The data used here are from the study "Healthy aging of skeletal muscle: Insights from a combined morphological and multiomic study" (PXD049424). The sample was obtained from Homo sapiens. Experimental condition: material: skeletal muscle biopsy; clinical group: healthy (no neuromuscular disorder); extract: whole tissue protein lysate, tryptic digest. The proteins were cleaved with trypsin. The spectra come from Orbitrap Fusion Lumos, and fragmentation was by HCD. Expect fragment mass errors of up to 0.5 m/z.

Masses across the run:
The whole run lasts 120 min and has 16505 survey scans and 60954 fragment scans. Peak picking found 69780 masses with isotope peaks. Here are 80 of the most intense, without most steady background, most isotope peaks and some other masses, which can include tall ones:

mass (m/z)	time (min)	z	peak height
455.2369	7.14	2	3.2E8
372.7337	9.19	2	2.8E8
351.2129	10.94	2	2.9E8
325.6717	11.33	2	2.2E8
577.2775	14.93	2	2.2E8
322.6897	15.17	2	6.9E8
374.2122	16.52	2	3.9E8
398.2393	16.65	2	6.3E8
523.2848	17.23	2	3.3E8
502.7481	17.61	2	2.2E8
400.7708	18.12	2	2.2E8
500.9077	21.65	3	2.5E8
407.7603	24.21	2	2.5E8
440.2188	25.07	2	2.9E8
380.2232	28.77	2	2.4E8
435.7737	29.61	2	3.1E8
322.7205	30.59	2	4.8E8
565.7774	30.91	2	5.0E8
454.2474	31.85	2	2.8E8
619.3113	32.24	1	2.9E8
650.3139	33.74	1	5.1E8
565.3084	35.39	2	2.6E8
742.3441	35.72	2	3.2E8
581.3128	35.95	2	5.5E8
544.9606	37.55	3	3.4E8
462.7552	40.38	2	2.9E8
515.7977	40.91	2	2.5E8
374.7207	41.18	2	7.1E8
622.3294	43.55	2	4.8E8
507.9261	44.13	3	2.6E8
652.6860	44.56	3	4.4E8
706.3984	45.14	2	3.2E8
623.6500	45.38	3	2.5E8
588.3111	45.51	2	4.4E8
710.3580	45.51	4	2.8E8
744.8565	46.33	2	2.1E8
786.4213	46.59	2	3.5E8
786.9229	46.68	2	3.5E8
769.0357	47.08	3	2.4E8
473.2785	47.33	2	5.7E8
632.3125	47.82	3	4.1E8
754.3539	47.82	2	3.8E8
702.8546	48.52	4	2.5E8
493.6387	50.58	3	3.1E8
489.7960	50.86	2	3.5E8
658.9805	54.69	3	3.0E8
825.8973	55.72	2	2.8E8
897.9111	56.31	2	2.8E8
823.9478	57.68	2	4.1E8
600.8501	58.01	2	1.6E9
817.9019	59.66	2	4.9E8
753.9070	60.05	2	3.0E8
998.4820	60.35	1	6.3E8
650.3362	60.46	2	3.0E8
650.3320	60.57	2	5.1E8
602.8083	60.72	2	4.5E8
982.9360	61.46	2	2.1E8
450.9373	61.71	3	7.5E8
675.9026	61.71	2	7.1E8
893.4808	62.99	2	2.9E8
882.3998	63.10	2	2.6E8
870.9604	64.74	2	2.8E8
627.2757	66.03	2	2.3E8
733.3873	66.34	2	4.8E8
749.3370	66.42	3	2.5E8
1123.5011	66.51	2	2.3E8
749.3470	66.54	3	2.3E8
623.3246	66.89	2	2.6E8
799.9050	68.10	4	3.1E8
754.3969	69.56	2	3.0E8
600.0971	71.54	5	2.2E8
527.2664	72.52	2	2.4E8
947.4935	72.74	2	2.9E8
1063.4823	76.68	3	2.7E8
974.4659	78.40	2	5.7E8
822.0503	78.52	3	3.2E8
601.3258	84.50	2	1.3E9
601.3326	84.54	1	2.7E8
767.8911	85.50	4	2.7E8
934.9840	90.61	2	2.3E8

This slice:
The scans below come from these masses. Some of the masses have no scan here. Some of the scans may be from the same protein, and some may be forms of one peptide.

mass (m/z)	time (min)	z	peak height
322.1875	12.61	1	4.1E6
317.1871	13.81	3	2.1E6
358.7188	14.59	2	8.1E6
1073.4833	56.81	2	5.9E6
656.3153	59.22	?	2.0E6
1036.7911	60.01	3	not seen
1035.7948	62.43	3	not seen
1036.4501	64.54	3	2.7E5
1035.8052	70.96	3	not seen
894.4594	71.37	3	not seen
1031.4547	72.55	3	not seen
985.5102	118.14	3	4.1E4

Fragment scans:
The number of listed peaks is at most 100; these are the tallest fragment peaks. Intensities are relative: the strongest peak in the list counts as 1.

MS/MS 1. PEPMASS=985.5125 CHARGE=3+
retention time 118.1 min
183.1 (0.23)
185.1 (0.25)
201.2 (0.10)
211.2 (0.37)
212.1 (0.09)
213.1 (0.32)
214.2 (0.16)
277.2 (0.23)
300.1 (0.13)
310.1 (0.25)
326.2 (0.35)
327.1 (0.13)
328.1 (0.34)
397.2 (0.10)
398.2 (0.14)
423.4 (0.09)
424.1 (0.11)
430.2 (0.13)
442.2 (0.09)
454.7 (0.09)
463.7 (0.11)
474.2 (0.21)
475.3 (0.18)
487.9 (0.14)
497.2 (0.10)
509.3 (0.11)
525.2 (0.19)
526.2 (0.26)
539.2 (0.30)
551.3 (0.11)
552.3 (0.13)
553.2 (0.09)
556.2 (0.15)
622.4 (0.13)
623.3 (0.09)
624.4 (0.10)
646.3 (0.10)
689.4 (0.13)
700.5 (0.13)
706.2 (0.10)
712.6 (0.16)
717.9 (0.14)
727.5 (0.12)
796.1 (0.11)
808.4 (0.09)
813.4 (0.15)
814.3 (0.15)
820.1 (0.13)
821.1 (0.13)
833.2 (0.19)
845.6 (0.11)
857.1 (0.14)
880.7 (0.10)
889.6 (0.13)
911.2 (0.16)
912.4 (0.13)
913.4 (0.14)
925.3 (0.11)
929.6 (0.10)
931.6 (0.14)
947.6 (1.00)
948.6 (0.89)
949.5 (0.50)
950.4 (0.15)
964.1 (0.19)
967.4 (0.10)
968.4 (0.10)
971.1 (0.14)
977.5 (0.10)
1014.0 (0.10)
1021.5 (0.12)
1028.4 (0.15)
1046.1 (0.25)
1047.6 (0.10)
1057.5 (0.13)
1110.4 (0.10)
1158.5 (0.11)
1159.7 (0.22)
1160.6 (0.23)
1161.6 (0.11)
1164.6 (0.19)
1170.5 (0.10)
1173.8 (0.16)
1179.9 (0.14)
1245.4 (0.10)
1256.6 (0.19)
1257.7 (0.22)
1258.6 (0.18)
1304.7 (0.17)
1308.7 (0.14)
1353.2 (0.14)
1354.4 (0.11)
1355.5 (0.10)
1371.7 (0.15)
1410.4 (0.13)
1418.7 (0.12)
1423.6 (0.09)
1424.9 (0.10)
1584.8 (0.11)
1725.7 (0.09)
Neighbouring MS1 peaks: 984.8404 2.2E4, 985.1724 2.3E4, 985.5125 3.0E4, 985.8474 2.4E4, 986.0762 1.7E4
Fragment assignments: 185.1 is a2, 213.1 is b2, 310.1 is y2, 326.2 is b3, 423.4 is y3, 526.2 is b5, 551.3 is y4, 622.4 is y5, 947.6 is y8, 1159.7 is y10, 1160.6 is b11, 1161.6 is b11 isotope, 1256.6 is y11, 1257.7 is b12 or b24-H2O++
Potential peptides:
- VLLSICSLLCDPNPDDPLVPDIAQIYK, 99%
Protein: Ubiquitin-conjugating enzyme E2 D1 (UBE2D1, P51668)

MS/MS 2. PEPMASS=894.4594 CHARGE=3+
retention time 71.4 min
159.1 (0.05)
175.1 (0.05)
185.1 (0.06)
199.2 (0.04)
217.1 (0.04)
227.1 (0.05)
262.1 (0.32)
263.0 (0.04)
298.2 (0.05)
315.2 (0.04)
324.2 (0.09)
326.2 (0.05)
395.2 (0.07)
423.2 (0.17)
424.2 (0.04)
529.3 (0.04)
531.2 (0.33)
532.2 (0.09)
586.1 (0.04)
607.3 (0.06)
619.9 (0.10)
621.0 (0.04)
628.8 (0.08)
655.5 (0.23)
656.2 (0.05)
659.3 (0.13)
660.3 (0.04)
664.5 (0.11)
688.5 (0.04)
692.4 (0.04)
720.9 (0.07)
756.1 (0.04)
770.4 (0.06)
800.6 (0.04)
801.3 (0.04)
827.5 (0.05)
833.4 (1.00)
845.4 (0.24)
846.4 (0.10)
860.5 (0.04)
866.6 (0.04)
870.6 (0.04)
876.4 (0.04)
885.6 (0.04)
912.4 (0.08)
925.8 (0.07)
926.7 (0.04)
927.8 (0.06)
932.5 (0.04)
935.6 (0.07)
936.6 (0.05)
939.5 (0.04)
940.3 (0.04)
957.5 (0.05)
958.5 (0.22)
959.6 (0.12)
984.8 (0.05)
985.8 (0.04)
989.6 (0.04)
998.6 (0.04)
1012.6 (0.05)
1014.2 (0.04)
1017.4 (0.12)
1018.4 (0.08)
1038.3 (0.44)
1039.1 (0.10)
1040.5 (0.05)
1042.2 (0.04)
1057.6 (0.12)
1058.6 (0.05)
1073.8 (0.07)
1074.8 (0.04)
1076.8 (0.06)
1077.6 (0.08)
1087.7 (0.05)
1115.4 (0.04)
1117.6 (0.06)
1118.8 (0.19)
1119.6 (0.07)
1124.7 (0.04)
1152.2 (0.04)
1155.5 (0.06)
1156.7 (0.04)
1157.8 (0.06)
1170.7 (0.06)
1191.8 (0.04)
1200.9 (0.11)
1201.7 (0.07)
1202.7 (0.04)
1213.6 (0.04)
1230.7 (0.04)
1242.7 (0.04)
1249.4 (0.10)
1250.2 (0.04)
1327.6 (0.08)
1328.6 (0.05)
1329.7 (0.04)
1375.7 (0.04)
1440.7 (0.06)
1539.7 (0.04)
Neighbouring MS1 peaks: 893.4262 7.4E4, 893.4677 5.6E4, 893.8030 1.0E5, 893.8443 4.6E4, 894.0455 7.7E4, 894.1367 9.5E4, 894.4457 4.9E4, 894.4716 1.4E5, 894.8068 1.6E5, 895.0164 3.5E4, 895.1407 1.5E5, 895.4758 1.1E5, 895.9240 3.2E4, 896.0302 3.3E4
Fragment assignments: 159.1 is imm W, 175.1 is y1, 185.1 is b2, 262.1 is y2, 423.2 is y7++, 531.2 is y5, 532.2 is y5 isotope, 607.3 is b6, 659.3 is y6, 660.3 is y6 isotope, 833.4 is y22+++, 845.4 is y7, 846.4 is y7 isotope, 958.5 is y8, 959.6 is y8 isotope, 989.6 is y17++, 1038.3 is y18++, 1057.6 is y9, 1058.6 is y9 isotope, 1087.7 is y19++, 1124.7 is b20++, 1152.2 is y20++, 1170.7 is y10, 1200.9 is y21++, 1249.4 is y22++, 1440.7 is b13
Potential peptides:
- LAPPEVPQTYQDTALVLWKPGDSR, 90%
Protein: Striated muscle preferentially expressed protein kinase (SPEG, Q15772)

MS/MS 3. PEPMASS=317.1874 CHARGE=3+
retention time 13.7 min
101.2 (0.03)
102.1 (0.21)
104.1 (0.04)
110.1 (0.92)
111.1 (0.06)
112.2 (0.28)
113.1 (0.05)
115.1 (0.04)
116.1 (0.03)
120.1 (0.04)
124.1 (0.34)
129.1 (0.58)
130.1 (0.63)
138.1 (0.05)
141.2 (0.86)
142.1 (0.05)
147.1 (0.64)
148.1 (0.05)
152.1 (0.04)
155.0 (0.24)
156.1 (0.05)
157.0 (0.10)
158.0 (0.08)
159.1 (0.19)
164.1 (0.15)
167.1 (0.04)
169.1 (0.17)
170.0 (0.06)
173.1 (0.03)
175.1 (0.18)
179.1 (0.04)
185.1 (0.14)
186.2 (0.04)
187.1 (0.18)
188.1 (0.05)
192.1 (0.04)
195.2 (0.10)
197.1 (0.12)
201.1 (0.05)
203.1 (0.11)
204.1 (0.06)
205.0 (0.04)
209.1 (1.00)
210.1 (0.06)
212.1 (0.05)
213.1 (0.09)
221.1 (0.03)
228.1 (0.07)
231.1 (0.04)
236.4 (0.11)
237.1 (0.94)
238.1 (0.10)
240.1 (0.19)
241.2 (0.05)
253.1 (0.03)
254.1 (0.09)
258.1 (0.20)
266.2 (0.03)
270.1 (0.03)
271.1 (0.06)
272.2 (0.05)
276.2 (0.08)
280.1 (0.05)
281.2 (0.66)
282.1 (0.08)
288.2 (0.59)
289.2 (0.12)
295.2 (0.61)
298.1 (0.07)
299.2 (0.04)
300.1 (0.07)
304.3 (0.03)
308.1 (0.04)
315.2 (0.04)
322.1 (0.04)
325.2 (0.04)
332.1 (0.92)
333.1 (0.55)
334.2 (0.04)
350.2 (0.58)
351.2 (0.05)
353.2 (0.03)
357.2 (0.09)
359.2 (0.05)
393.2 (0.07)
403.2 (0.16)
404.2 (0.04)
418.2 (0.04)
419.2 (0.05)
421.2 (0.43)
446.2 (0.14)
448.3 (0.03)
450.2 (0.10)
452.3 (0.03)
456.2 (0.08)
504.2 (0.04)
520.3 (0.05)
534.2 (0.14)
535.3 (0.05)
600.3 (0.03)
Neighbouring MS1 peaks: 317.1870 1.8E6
Fragment assignments: 110.1 is imm H, 129.1 is y1-H2O, 147.1 is y1, 209.1 is a2, 237.1 is b2, 258.1 is y2-H2O, 276.2 is y2, 332.1 is b3-H2O, 333.1 is y3, 350.2 is b3, 351.2 is b3 isotope, 357.2 is y7++, 403.2 is b4-H2O, 404.2 is b4-H2O isotope, 421.2 is b4, 446.2 is y4, 600.3 is y6
Potential peptides:
- HVLAT(-h2o)LGEK, 90%
Protein: Myosin light chain 1/3, skeletal muscle isoform (MYL1, P05976) (or a close relative)

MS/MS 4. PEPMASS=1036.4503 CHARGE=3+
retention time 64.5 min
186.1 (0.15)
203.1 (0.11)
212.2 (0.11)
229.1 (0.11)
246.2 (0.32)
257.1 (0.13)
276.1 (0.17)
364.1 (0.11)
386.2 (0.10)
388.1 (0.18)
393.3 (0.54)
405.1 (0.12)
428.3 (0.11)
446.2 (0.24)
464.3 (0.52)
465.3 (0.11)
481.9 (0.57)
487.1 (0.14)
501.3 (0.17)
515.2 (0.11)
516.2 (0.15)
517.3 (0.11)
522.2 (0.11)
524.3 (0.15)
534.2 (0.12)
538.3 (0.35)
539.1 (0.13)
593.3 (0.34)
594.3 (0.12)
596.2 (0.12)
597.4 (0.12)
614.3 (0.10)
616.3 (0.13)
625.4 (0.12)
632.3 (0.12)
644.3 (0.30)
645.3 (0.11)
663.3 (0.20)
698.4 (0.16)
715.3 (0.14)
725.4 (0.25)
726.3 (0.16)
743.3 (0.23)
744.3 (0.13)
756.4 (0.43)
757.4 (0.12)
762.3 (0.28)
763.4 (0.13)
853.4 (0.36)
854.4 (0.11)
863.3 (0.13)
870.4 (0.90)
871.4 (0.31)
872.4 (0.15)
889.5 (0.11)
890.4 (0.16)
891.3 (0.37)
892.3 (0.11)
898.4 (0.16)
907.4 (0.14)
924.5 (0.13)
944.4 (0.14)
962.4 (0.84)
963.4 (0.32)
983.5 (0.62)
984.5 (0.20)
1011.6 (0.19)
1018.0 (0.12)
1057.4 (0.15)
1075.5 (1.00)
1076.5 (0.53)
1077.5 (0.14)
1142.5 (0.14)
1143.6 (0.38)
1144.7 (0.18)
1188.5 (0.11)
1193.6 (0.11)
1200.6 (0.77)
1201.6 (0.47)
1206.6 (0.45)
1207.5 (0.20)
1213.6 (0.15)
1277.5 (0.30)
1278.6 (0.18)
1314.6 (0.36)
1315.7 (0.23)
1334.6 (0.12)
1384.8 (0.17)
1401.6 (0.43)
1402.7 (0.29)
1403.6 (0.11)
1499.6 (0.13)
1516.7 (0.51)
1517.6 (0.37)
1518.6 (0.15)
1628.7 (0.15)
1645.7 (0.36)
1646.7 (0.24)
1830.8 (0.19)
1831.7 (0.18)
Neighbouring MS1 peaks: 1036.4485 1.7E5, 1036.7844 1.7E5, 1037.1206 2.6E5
Fragment assignments: 203.1 is b3++, 229.1 is y2-NH3, 246.2 is y2, 276.1 is b2, 388.1 is b3-NH3, 393.3 is y3, 405.1 is b3, 446.2 is b7++ or y4-H2O, 464.3 is y4, 465.3 is y4 isotope, 481.9 is b8++, 516.2 is b4-H2O, 534.2 is b4, 538.3 is b9++, 593.3 is y5, 594.3 is y5 isotope, 663.3 is b5, 756.4 is y6, 757.4 is y6 isotope, 762.3 is b6, 763.4 is b6 isotope, 870.4 is y7, 871.4 is y7 isotope, 891.3 is b7, 892.3 is b7 isotope, 944.4 is b8-H2O, 962.4 is b8, 963.4 is b8 isotope, 983.5 is y8, 984.5 is y8 isotope, 1057.4 is b9-H2O, 1075.5 is b9, 1076.5 is b9 isotope, 1143.6 is y9, 1144.7 is y9 isotope, 1188.5 is b10-H2O, 1200.6 is y10, 1201.6 is y10 isotope, 1206.6 is b10, 1207.5 is b10 isotope, 1277.5 is b11, 1278.6 is b11 isotope, 1314.6 is y11, 1315.7 is y11 isotope, 1334.6 is b12, 1401.6 is y12, 1402.7 is y12 isotope, 1499.6 is y13-NH3, 1516.7 is y13, 1517.6 is y13 isotope, 1628.7 is y14-NH3, 1645.7 is y14, 1646.7 is y14 isotope, 1830.8 is y16, 1831.7 is y16 isotope
Potential peptides:
- M(ox)KEEEVEALMAGQEDSNGC(cam)INYEAFVK, 90%
Protein: Myosin light chain 1/3, skeletal muscle isoform (MYL1, P05976)

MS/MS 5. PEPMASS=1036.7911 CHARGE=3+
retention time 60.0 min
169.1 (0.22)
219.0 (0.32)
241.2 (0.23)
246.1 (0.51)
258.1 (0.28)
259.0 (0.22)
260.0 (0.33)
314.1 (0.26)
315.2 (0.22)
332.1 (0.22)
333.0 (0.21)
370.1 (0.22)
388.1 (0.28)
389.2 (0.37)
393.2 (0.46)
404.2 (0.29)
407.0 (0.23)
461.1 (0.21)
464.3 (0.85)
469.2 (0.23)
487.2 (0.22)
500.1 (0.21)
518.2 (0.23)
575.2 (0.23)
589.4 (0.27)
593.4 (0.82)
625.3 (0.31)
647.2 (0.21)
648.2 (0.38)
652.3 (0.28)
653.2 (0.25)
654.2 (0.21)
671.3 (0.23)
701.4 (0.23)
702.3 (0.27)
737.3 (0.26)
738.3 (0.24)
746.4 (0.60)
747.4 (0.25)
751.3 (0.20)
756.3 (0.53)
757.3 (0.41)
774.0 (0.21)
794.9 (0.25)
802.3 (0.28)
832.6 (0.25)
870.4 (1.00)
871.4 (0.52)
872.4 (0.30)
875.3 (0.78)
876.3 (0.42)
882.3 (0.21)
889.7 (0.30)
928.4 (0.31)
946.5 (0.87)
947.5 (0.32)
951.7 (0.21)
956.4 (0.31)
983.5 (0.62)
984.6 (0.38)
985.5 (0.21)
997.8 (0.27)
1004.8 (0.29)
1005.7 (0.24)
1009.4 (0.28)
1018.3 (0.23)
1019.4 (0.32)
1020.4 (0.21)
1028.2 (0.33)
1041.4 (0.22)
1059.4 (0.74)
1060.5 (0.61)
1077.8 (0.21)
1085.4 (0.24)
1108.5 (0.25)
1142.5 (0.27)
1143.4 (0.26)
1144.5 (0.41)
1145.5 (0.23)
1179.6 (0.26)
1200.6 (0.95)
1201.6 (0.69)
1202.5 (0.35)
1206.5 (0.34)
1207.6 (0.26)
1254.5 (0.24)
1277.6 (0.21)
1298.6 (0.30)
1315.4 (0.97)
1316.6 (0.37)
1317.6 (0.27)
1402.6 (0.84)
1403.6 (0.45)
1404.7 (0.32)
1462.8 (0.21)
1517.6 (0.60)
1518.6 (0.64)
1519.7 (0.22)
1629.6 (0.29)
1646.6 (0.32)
Against scan 4, the neutral mass is about 1.02 Da heavier. Shared peaks include that scan's y2, y3, y4, y5, y6, y7, y8 and y10.
Fragment assignments: 246.1 is y2, 260.0 is b2 or b4++, 389.2 is b3, 393.2 is y3, 464.3 is y4, 500.1 is b4-H2O, 518.2 is b4, 593.4 is y5, 647.2 is b5, 746.4 is b6, 747.4 is b6 isotope, 756.3 is y6, 870.4 is y7, 871.4 is y7 isotope, 875.3 is b7, 876.3 is b7 isotope, 928.4 is b8-H2O, 983.5 is y8, 984.6 is y8 isotope, 1041.4 is b9-H2O, 1059.4 is b9, 1060.5 is b9 isotope, 1108.5 is y20-H2O++, 1200.6 is y10, 1201.6 is y10 isotope, 1206.5 is b10, 1207.6 is b10 isotope, 1277.6 is b11, 1315.4 is y11, 1316.6 is y11 isotope, 1402.6 is y12, 1403.6 is y12 isotope, 1517.6 is y13, 1518.6 is y13 isotope, 1629.6 is y14-NH3, 1646.6 is y14
Potential peptides:
- MKEEEVEALM(ox)AGQEDSN(deam)GC(cam)INYEAFVK, 75%
- MKEEEVEALM(ox)AGQEDSNGC(cam)IN(deam)YEAFVK, 20%
Protein: Myosin light chain 1/3, skeletal muscle isoform (MYL1, P05976)

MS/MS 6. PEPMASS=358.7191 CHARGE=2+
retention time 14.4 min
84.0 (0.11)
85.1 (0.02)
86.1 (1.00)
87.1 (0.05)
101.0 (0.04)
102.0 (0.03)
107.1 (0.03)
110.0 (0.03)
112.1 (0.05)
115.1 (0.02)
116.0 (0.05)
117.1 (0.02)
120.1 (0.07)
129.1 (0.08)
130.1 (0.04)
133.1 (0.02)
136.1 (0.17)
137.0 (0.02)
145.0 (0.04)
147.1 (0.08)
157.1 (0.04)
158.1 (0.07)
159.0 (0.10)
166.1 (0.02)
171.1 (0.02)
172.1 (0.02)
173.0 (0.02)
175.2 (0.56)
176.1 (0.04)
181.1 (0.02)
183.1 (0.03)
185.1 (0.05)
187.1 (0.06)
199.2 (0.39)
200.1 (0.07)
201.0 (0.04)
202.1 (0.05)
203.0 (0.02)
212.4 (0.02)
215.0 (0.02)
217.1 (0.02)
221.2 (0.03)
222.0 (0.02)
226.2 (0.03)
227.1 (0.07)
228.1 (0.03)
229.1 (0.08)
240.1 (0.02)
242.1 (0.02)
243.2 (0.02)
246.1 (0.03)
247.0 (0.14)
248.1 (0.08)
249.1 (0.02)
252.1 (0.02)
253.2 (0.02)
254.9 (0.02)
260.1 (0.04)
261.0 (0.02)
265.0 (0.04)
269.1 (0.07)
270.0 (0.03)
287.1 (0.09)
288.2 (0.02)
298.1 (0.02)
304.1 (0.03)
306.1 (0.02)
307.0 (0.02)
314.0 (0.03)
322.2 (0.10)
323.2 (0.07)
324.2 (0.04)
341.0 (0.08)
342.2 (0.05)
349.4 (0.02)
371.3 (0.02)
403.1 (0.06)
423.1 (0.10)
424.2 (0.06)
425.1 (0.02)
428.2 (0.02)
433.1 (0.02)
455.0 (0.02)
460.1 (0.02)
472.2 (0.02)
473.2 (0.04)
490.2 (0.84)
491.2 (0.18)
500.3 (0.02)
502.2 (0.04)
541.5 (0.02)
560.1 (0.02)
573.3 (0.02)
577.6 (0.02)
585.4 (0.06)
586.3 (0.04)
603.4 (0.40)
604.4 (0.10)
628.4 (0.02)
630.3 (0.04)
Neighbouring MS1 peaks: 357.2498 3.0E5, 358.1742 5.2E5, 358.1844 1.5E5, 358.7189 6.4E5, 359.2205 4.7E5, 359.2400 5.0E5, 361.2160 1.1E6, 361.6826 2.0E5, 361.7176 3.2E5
Fragment assignments: 147.1 is y1, 199.2 is a2, 227.1 is b2, 371.3 is b4, 403.1 is y4, 472.2 is y5-H2O, 490.2 is y5, 491.2 is y5 isotope, 603.4 is y6, 604.4 is y6 isotope
Potential peptides:
- LISGQAK, 60%
Protein: PCNA-interacting partner (PARPBP, Q9NWS1), if the peptide is right

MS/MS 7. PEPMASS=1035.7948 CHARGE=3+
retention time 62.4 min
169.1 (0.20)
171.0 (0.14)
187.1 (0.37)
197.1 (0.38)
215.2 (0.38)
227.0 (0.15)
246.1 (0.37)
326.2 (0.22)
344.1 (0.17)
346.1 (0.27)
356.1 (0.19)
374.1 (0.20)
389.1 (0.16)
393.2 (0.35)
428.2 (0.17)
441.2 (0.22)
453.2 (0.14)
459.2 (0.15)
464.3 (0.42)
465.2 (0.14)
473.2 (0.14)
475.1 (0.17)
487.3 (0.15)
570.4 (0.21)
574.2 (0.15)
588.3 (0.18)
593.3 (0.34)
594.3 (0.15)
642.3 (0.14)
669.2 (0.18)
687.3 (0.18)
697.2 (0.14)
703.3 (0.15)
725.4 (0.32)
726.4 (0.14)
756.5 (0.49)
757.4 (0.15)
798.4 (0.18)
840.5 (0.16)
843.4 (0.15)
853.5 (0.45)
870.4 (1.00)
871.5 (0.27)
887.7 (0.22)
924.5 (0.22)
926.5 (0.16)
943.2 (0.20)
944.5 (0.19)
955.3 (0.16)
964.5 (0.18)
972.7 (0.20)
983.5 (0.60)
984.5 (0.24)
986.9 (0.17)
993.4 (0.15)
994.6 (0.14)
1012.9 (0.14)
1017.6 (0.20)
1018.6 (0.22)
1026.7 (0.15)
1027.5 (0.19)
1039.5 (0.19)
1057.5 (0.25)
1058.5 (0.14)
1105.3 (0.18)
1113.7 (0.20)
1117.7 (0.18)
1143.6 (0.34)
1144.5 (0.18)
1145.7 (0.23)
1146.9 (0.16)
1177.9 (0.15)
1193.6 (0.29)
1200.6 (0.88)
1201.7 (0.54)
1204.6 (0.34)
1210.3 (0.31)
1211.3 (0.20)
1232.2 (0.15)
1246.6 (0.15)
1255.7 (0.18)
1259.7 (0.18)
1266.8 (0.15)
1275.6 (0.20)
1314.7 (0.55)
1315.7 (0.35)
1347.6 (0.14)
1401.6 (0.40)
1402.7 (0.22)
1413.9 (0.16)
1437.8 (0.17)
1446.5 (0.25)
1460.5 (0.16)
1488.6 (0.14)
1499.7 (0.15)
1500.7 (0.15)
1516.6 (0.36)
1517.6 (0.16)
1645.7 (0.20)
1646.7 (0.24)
Fragment assignments: 197.1 is y3++, 246.1 is y2, 389.1 is b3, 393.2 is y3, 464.3 is y4, 465.2 is y4 isotope, 593.3 is y5, 594.3 is y5 isotope, 756.5 is y6, 757.4 is y6 isotope, 870.4 is y7, 871.5 is y7 isotope, 887.7 is y15++ or b16-H2O++, 944.5 is b17-H2O++, 983.5 is y8, 984.5 is y8 isotope, 1143.6 is y9, 1144.5 is y9 isotope, 1200.6 is y10, 1201.7 is y10 isotope, 1204.6 is b10, 1275.6 is b11, 1314.7 is y11, 1315.7 is y11 isotope, 1401.6 is y12, 1402.7 is y12 isotope, 1516.6 is y13, 1517.6 is y13 isotope, 1645.7 is y14, 1646.7 is y14 isotope
Potential peptides:
- MKEEEVE(me)ALMAGQEDSNGC(cam)INYEAFVK, 25%
- MKEEE(me)VEALMAGQEDSNGC(cam)INYEAFVK, 25%
- MKEE(me)EVEALMAGQEDSNGC(cam)INYEAFVK, 25%
- MKE(me)EEVEALMAGQEDSNGC(cam)INYEAFVK, 10%
Protein: Myosin light chain 1/3, skeletal muscle isoform (MYL1, P05976), if the peptide is right

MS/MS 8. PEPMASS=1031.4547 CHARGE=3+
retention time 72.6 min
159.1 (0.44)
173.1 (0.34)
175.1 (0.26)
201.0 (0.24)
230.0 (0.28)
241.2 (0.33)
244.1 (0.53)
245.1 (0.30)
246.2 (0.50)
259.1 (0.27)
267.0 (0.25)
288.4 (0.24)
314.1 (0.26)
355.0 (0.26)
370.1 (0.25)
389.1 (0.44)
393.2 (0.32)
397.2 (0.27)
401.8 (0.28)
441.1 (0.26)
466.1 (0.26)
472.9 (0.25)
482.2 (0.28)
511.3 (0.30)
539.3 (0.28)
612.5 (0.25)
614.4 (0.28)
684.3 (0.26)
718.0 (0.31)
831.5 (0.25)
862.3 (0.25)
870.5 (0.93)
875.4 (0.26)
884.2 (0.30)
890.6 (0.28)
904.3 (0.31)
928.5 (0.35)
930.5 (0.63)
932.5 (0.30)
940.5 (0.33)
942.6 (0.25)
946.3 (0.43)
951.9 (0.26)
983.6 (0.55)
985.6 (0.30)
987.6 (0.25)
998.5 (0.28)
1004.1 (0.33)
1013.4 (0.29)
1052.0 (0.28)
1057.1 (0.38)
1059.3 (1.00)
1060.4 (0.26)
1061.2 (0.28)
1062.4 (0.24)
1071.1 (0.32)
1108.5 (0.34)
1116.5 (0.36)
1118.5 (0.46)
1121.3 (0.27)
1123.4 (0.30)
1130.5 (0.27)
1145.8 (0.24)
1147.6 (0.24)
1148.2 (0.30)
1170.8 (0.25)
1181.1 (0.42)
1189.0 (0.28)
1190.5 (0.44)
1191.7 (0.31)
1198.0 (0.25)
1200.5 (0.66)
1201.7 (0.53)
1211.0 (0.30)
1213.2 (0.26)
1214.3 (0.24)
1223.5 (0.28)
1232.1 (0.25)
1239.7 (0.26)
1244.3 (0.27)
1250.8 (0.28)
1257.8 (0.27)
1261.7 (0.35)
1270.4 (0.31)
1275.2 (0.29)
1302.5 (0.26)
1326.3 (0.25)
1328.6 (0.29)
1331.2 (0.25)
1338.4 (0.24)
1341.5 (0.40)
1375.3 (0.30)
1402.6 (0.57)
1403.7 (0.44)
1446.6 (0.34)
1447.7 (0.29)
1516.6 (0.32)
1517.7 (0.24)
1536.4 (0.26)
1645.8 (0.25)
Relative to scan 4, this peptide measures about 14.99 Da lighter. Shared peaks include that scan's y2, y3, y7, y8 and y10.
Fragment assignments: 246.2 is y2, 389.1 is b3, 393.2 is y3, 870.5 is y7, 875.4 is b7, 946.3 is b8, 951.9 is y17++, 983.6 is y8, 1059.3 is b9, 1060.4 is b9 isotope, 1190.5 is b10, 1200.5 is y10, 1201.7 is y10 isotope, 1223.5 is y22++, 1250.8 is b22++, 1402.6 is y12, 1403.7 is y12 isotope, 1446.6 is b13, 1447.7 is b13 isotope
Potential peptides:
- MKEEEVEALMAGQEDSN(deam)GC(cam)INYEAFVK, 95%
Protein: Myosin light chain 1/3, skeletal muscle isoform (MYL1, P05976)

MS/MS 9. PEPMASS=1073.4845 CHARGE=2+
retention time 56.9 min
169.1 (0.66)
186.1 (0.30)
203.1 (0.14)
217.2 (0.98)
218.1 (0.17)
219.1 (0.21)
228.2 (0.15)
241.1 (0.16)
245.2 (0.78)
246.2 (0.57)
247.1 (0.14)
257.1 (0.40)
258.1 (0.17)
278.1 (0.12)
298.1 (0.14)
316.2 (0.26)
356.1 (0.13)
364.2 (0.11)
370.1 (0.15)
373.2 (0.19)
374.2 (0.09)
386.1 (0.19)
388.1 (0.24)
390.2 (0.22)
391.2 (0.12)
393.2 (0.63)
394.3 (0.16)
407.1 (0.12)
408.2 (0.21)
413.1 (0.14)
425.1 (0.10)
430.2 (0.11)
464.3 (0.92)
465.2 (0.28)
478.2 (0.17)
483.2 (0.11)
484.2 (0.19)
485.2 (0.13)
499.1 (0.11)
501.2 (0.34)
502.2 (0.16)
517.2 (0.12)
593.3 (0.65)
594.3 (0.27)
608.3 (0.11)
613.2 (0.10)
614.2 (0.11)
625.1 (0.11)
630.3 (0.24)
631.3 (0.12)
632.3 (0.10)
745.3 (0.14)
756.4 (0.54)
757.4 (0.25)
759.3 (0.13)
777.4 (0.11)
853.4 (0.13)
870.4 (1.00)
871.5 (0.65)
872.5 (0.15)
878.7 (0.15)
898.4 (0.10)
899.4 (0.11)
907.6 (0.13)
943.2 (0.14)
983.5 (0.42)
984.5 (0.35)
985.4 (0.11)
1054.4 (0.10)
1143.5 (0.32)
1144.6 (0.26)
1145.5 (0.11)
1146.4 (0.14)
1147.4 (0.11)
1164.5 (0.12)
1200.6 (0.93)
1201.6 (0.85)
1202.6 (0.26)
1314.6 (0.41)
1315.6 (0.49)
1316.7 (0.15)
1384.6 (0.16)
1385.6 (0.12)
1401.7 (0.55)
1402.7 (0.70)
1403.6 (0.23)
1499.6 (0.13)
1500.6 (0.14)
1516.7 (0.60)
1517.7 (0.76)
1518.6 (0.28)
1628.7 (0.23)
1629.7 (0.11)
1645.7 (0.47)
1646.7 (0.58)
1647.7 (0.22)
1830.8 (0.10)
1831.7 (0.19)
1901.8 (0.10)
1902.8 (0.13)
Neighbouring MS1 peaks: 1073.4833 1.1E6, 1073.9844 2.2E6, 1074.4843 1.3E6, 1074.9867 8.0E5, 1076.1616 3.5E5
Relative to scan 8, the neutral mass is about 946.39 Da lighter. The peaks in common include scan 8's y2, y3, y7, y8 and y10.
Fragment assignments: 217.2 is a2, 228.2 is y2-H2O, 245.2 is b2, 246.2 is y2, 298.1 is b3-H2O, 316.2 is b3, 373.2 is b4, 393.2 is y3, 394.3 is y3 isotope, 464.3 is y4, 465.2 is y4 isotope, 483.2 is b5-H2O, 484.2 is b5-NH3, 501.2 is b5, 593.3 is y5, 594.3 is y5 isotope, 613.2 is b6-NH3, 630.3 is b6, 631.3 is b6 isotope, 745.3 is b7, 756.4 is y6, 757.4 is y6 isotope, 853.4 is y7-NH3, 870.4 is y7, 871.5 is y7 isotope, 983.5 is y8, 1143.5 is y9, 1144.6 is y9 isotope, 1146.4 is b11-NH3, 1147.4 is b11-NH3 isotope, 1200.6 is y10, 1201.6 is y10 isotope, 1314.6 is y11, 1384.6 is y12-NH3, 1385.6 is y12-NH3 isotope, 1401.7 is y12, 1499.6 is y13-NH3, 1500.6 is y13-NH3 isotope, 1516.7 is y13, 1628.7 is y14-NH3, 1629.7 is y14-NH3 isotope, 1645.7 is y14, 1646.7 is y14 isotope, 1830.8 is y16, 1901.8 is y17, 1902.8 is y17 isotope
Potential peptides:
- LMAGQEDSNGC(cam)INYEAFVK, 99%
Protein: Myosin light chain 1/3, skeletal muscle isoform (MYL1, P05976) (or a close relative)

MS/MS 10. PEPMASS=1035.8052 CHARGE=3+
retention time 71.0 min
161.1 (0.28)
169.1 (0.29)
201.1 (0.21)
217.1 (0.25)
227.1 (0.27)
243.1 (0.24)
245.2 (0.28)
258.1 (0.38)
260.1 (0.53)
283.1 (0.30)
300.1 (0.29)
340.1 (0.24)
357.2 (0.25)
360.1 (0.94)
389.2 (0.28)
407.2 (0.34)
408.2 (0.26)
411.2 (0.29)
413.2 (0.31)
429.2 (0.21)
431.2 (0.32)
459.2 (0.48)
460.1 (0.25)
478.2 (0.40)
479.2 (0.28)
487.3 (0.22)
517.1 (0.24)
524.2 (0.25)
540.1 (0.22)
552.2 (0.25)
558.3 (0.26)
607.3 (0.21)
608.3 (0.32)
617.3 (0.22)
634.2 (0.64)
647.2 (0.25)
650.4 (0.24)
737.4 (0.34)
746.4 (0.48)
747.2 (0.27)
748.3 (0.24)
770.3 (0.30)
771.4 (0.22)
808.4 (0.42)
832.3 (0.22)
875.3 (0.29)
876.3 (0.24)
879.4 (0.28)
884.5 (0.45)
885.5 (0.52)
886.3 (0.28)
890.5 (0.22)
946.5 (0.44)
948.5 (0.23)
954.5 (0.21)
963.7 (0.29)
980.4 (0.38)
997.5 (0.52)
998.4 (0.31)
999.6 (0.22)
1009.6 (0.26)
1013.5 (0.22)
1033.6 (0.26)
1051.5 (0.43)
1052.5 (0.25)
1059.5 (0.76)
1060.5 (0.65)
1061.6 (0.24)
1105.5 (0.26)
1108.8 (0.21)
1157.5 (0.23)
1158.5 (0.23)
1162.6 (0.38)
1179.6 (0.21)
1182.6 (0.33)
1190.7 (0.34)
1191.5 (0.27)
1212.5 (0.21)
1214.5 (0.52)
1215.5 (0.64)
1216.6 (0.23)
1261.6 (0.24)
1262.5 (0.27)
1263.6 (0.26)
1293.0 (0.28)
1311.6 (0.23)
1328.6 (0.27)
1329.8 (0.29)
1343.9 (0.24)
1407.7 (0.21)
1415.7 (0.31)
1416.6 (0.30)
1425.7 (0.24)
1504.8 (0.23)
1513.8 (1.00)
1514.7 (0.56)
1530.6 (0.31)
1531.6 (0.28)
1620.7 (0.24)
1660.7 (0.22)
Fragment assignments: no assignments
Potential peptides: not identified

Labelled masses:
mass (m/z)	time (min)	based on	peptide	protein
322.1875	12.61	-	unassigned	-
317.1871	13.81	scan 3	HVLAT(-h2o)LGEK	MYL1 (or a close relative)
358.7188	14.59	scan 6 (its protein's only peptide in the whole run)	LISGQAK (uncertain)	PARPBP, if the peptide is right (rests on one peptide)
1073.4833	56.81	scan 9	LMAGQEDSNGC(cam)INYEAFVK	MYL1 (or a close relative)
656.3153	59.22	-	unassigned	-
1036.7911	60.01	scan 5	MKEEEVEALM(ox)AGQEDSN(deam)GC(cam)INYEAFVK (site uncertain)	MYL1
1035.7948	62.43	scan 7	MKEEEVE(me)ALMAGQEDSNGC(cam)INYEAFVK (only a guess)	MYL1, if the peptide is right
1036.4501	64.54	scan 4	M(ox)KEEEVEALMAGQEDSNGC(cam)INYEAFVK	MYL1
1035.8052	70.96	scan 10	unassigned	-
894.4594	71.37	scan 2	LAPPEVPQTYQDTALVLWKPGDSR	SPEG
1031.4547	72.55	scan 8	MKEEEVEALMAGQEDSN(deam)GC(cam)INYEAFVK	MYL1
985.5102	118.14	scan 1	VLLSICSLLCDPNPDDPLVPDIAQIYK	UBE2D1

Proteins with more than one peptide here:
- Scans 3, 4, 5, 8 and 9: 3 peptides of Myosin light chain 1/3, skeletal muscle isoform (MYL1, P05976). These scans cover residues 154-189 of its 194 residues. 2 of the peptides could also come from a close relative. Scan 7 may belong here too.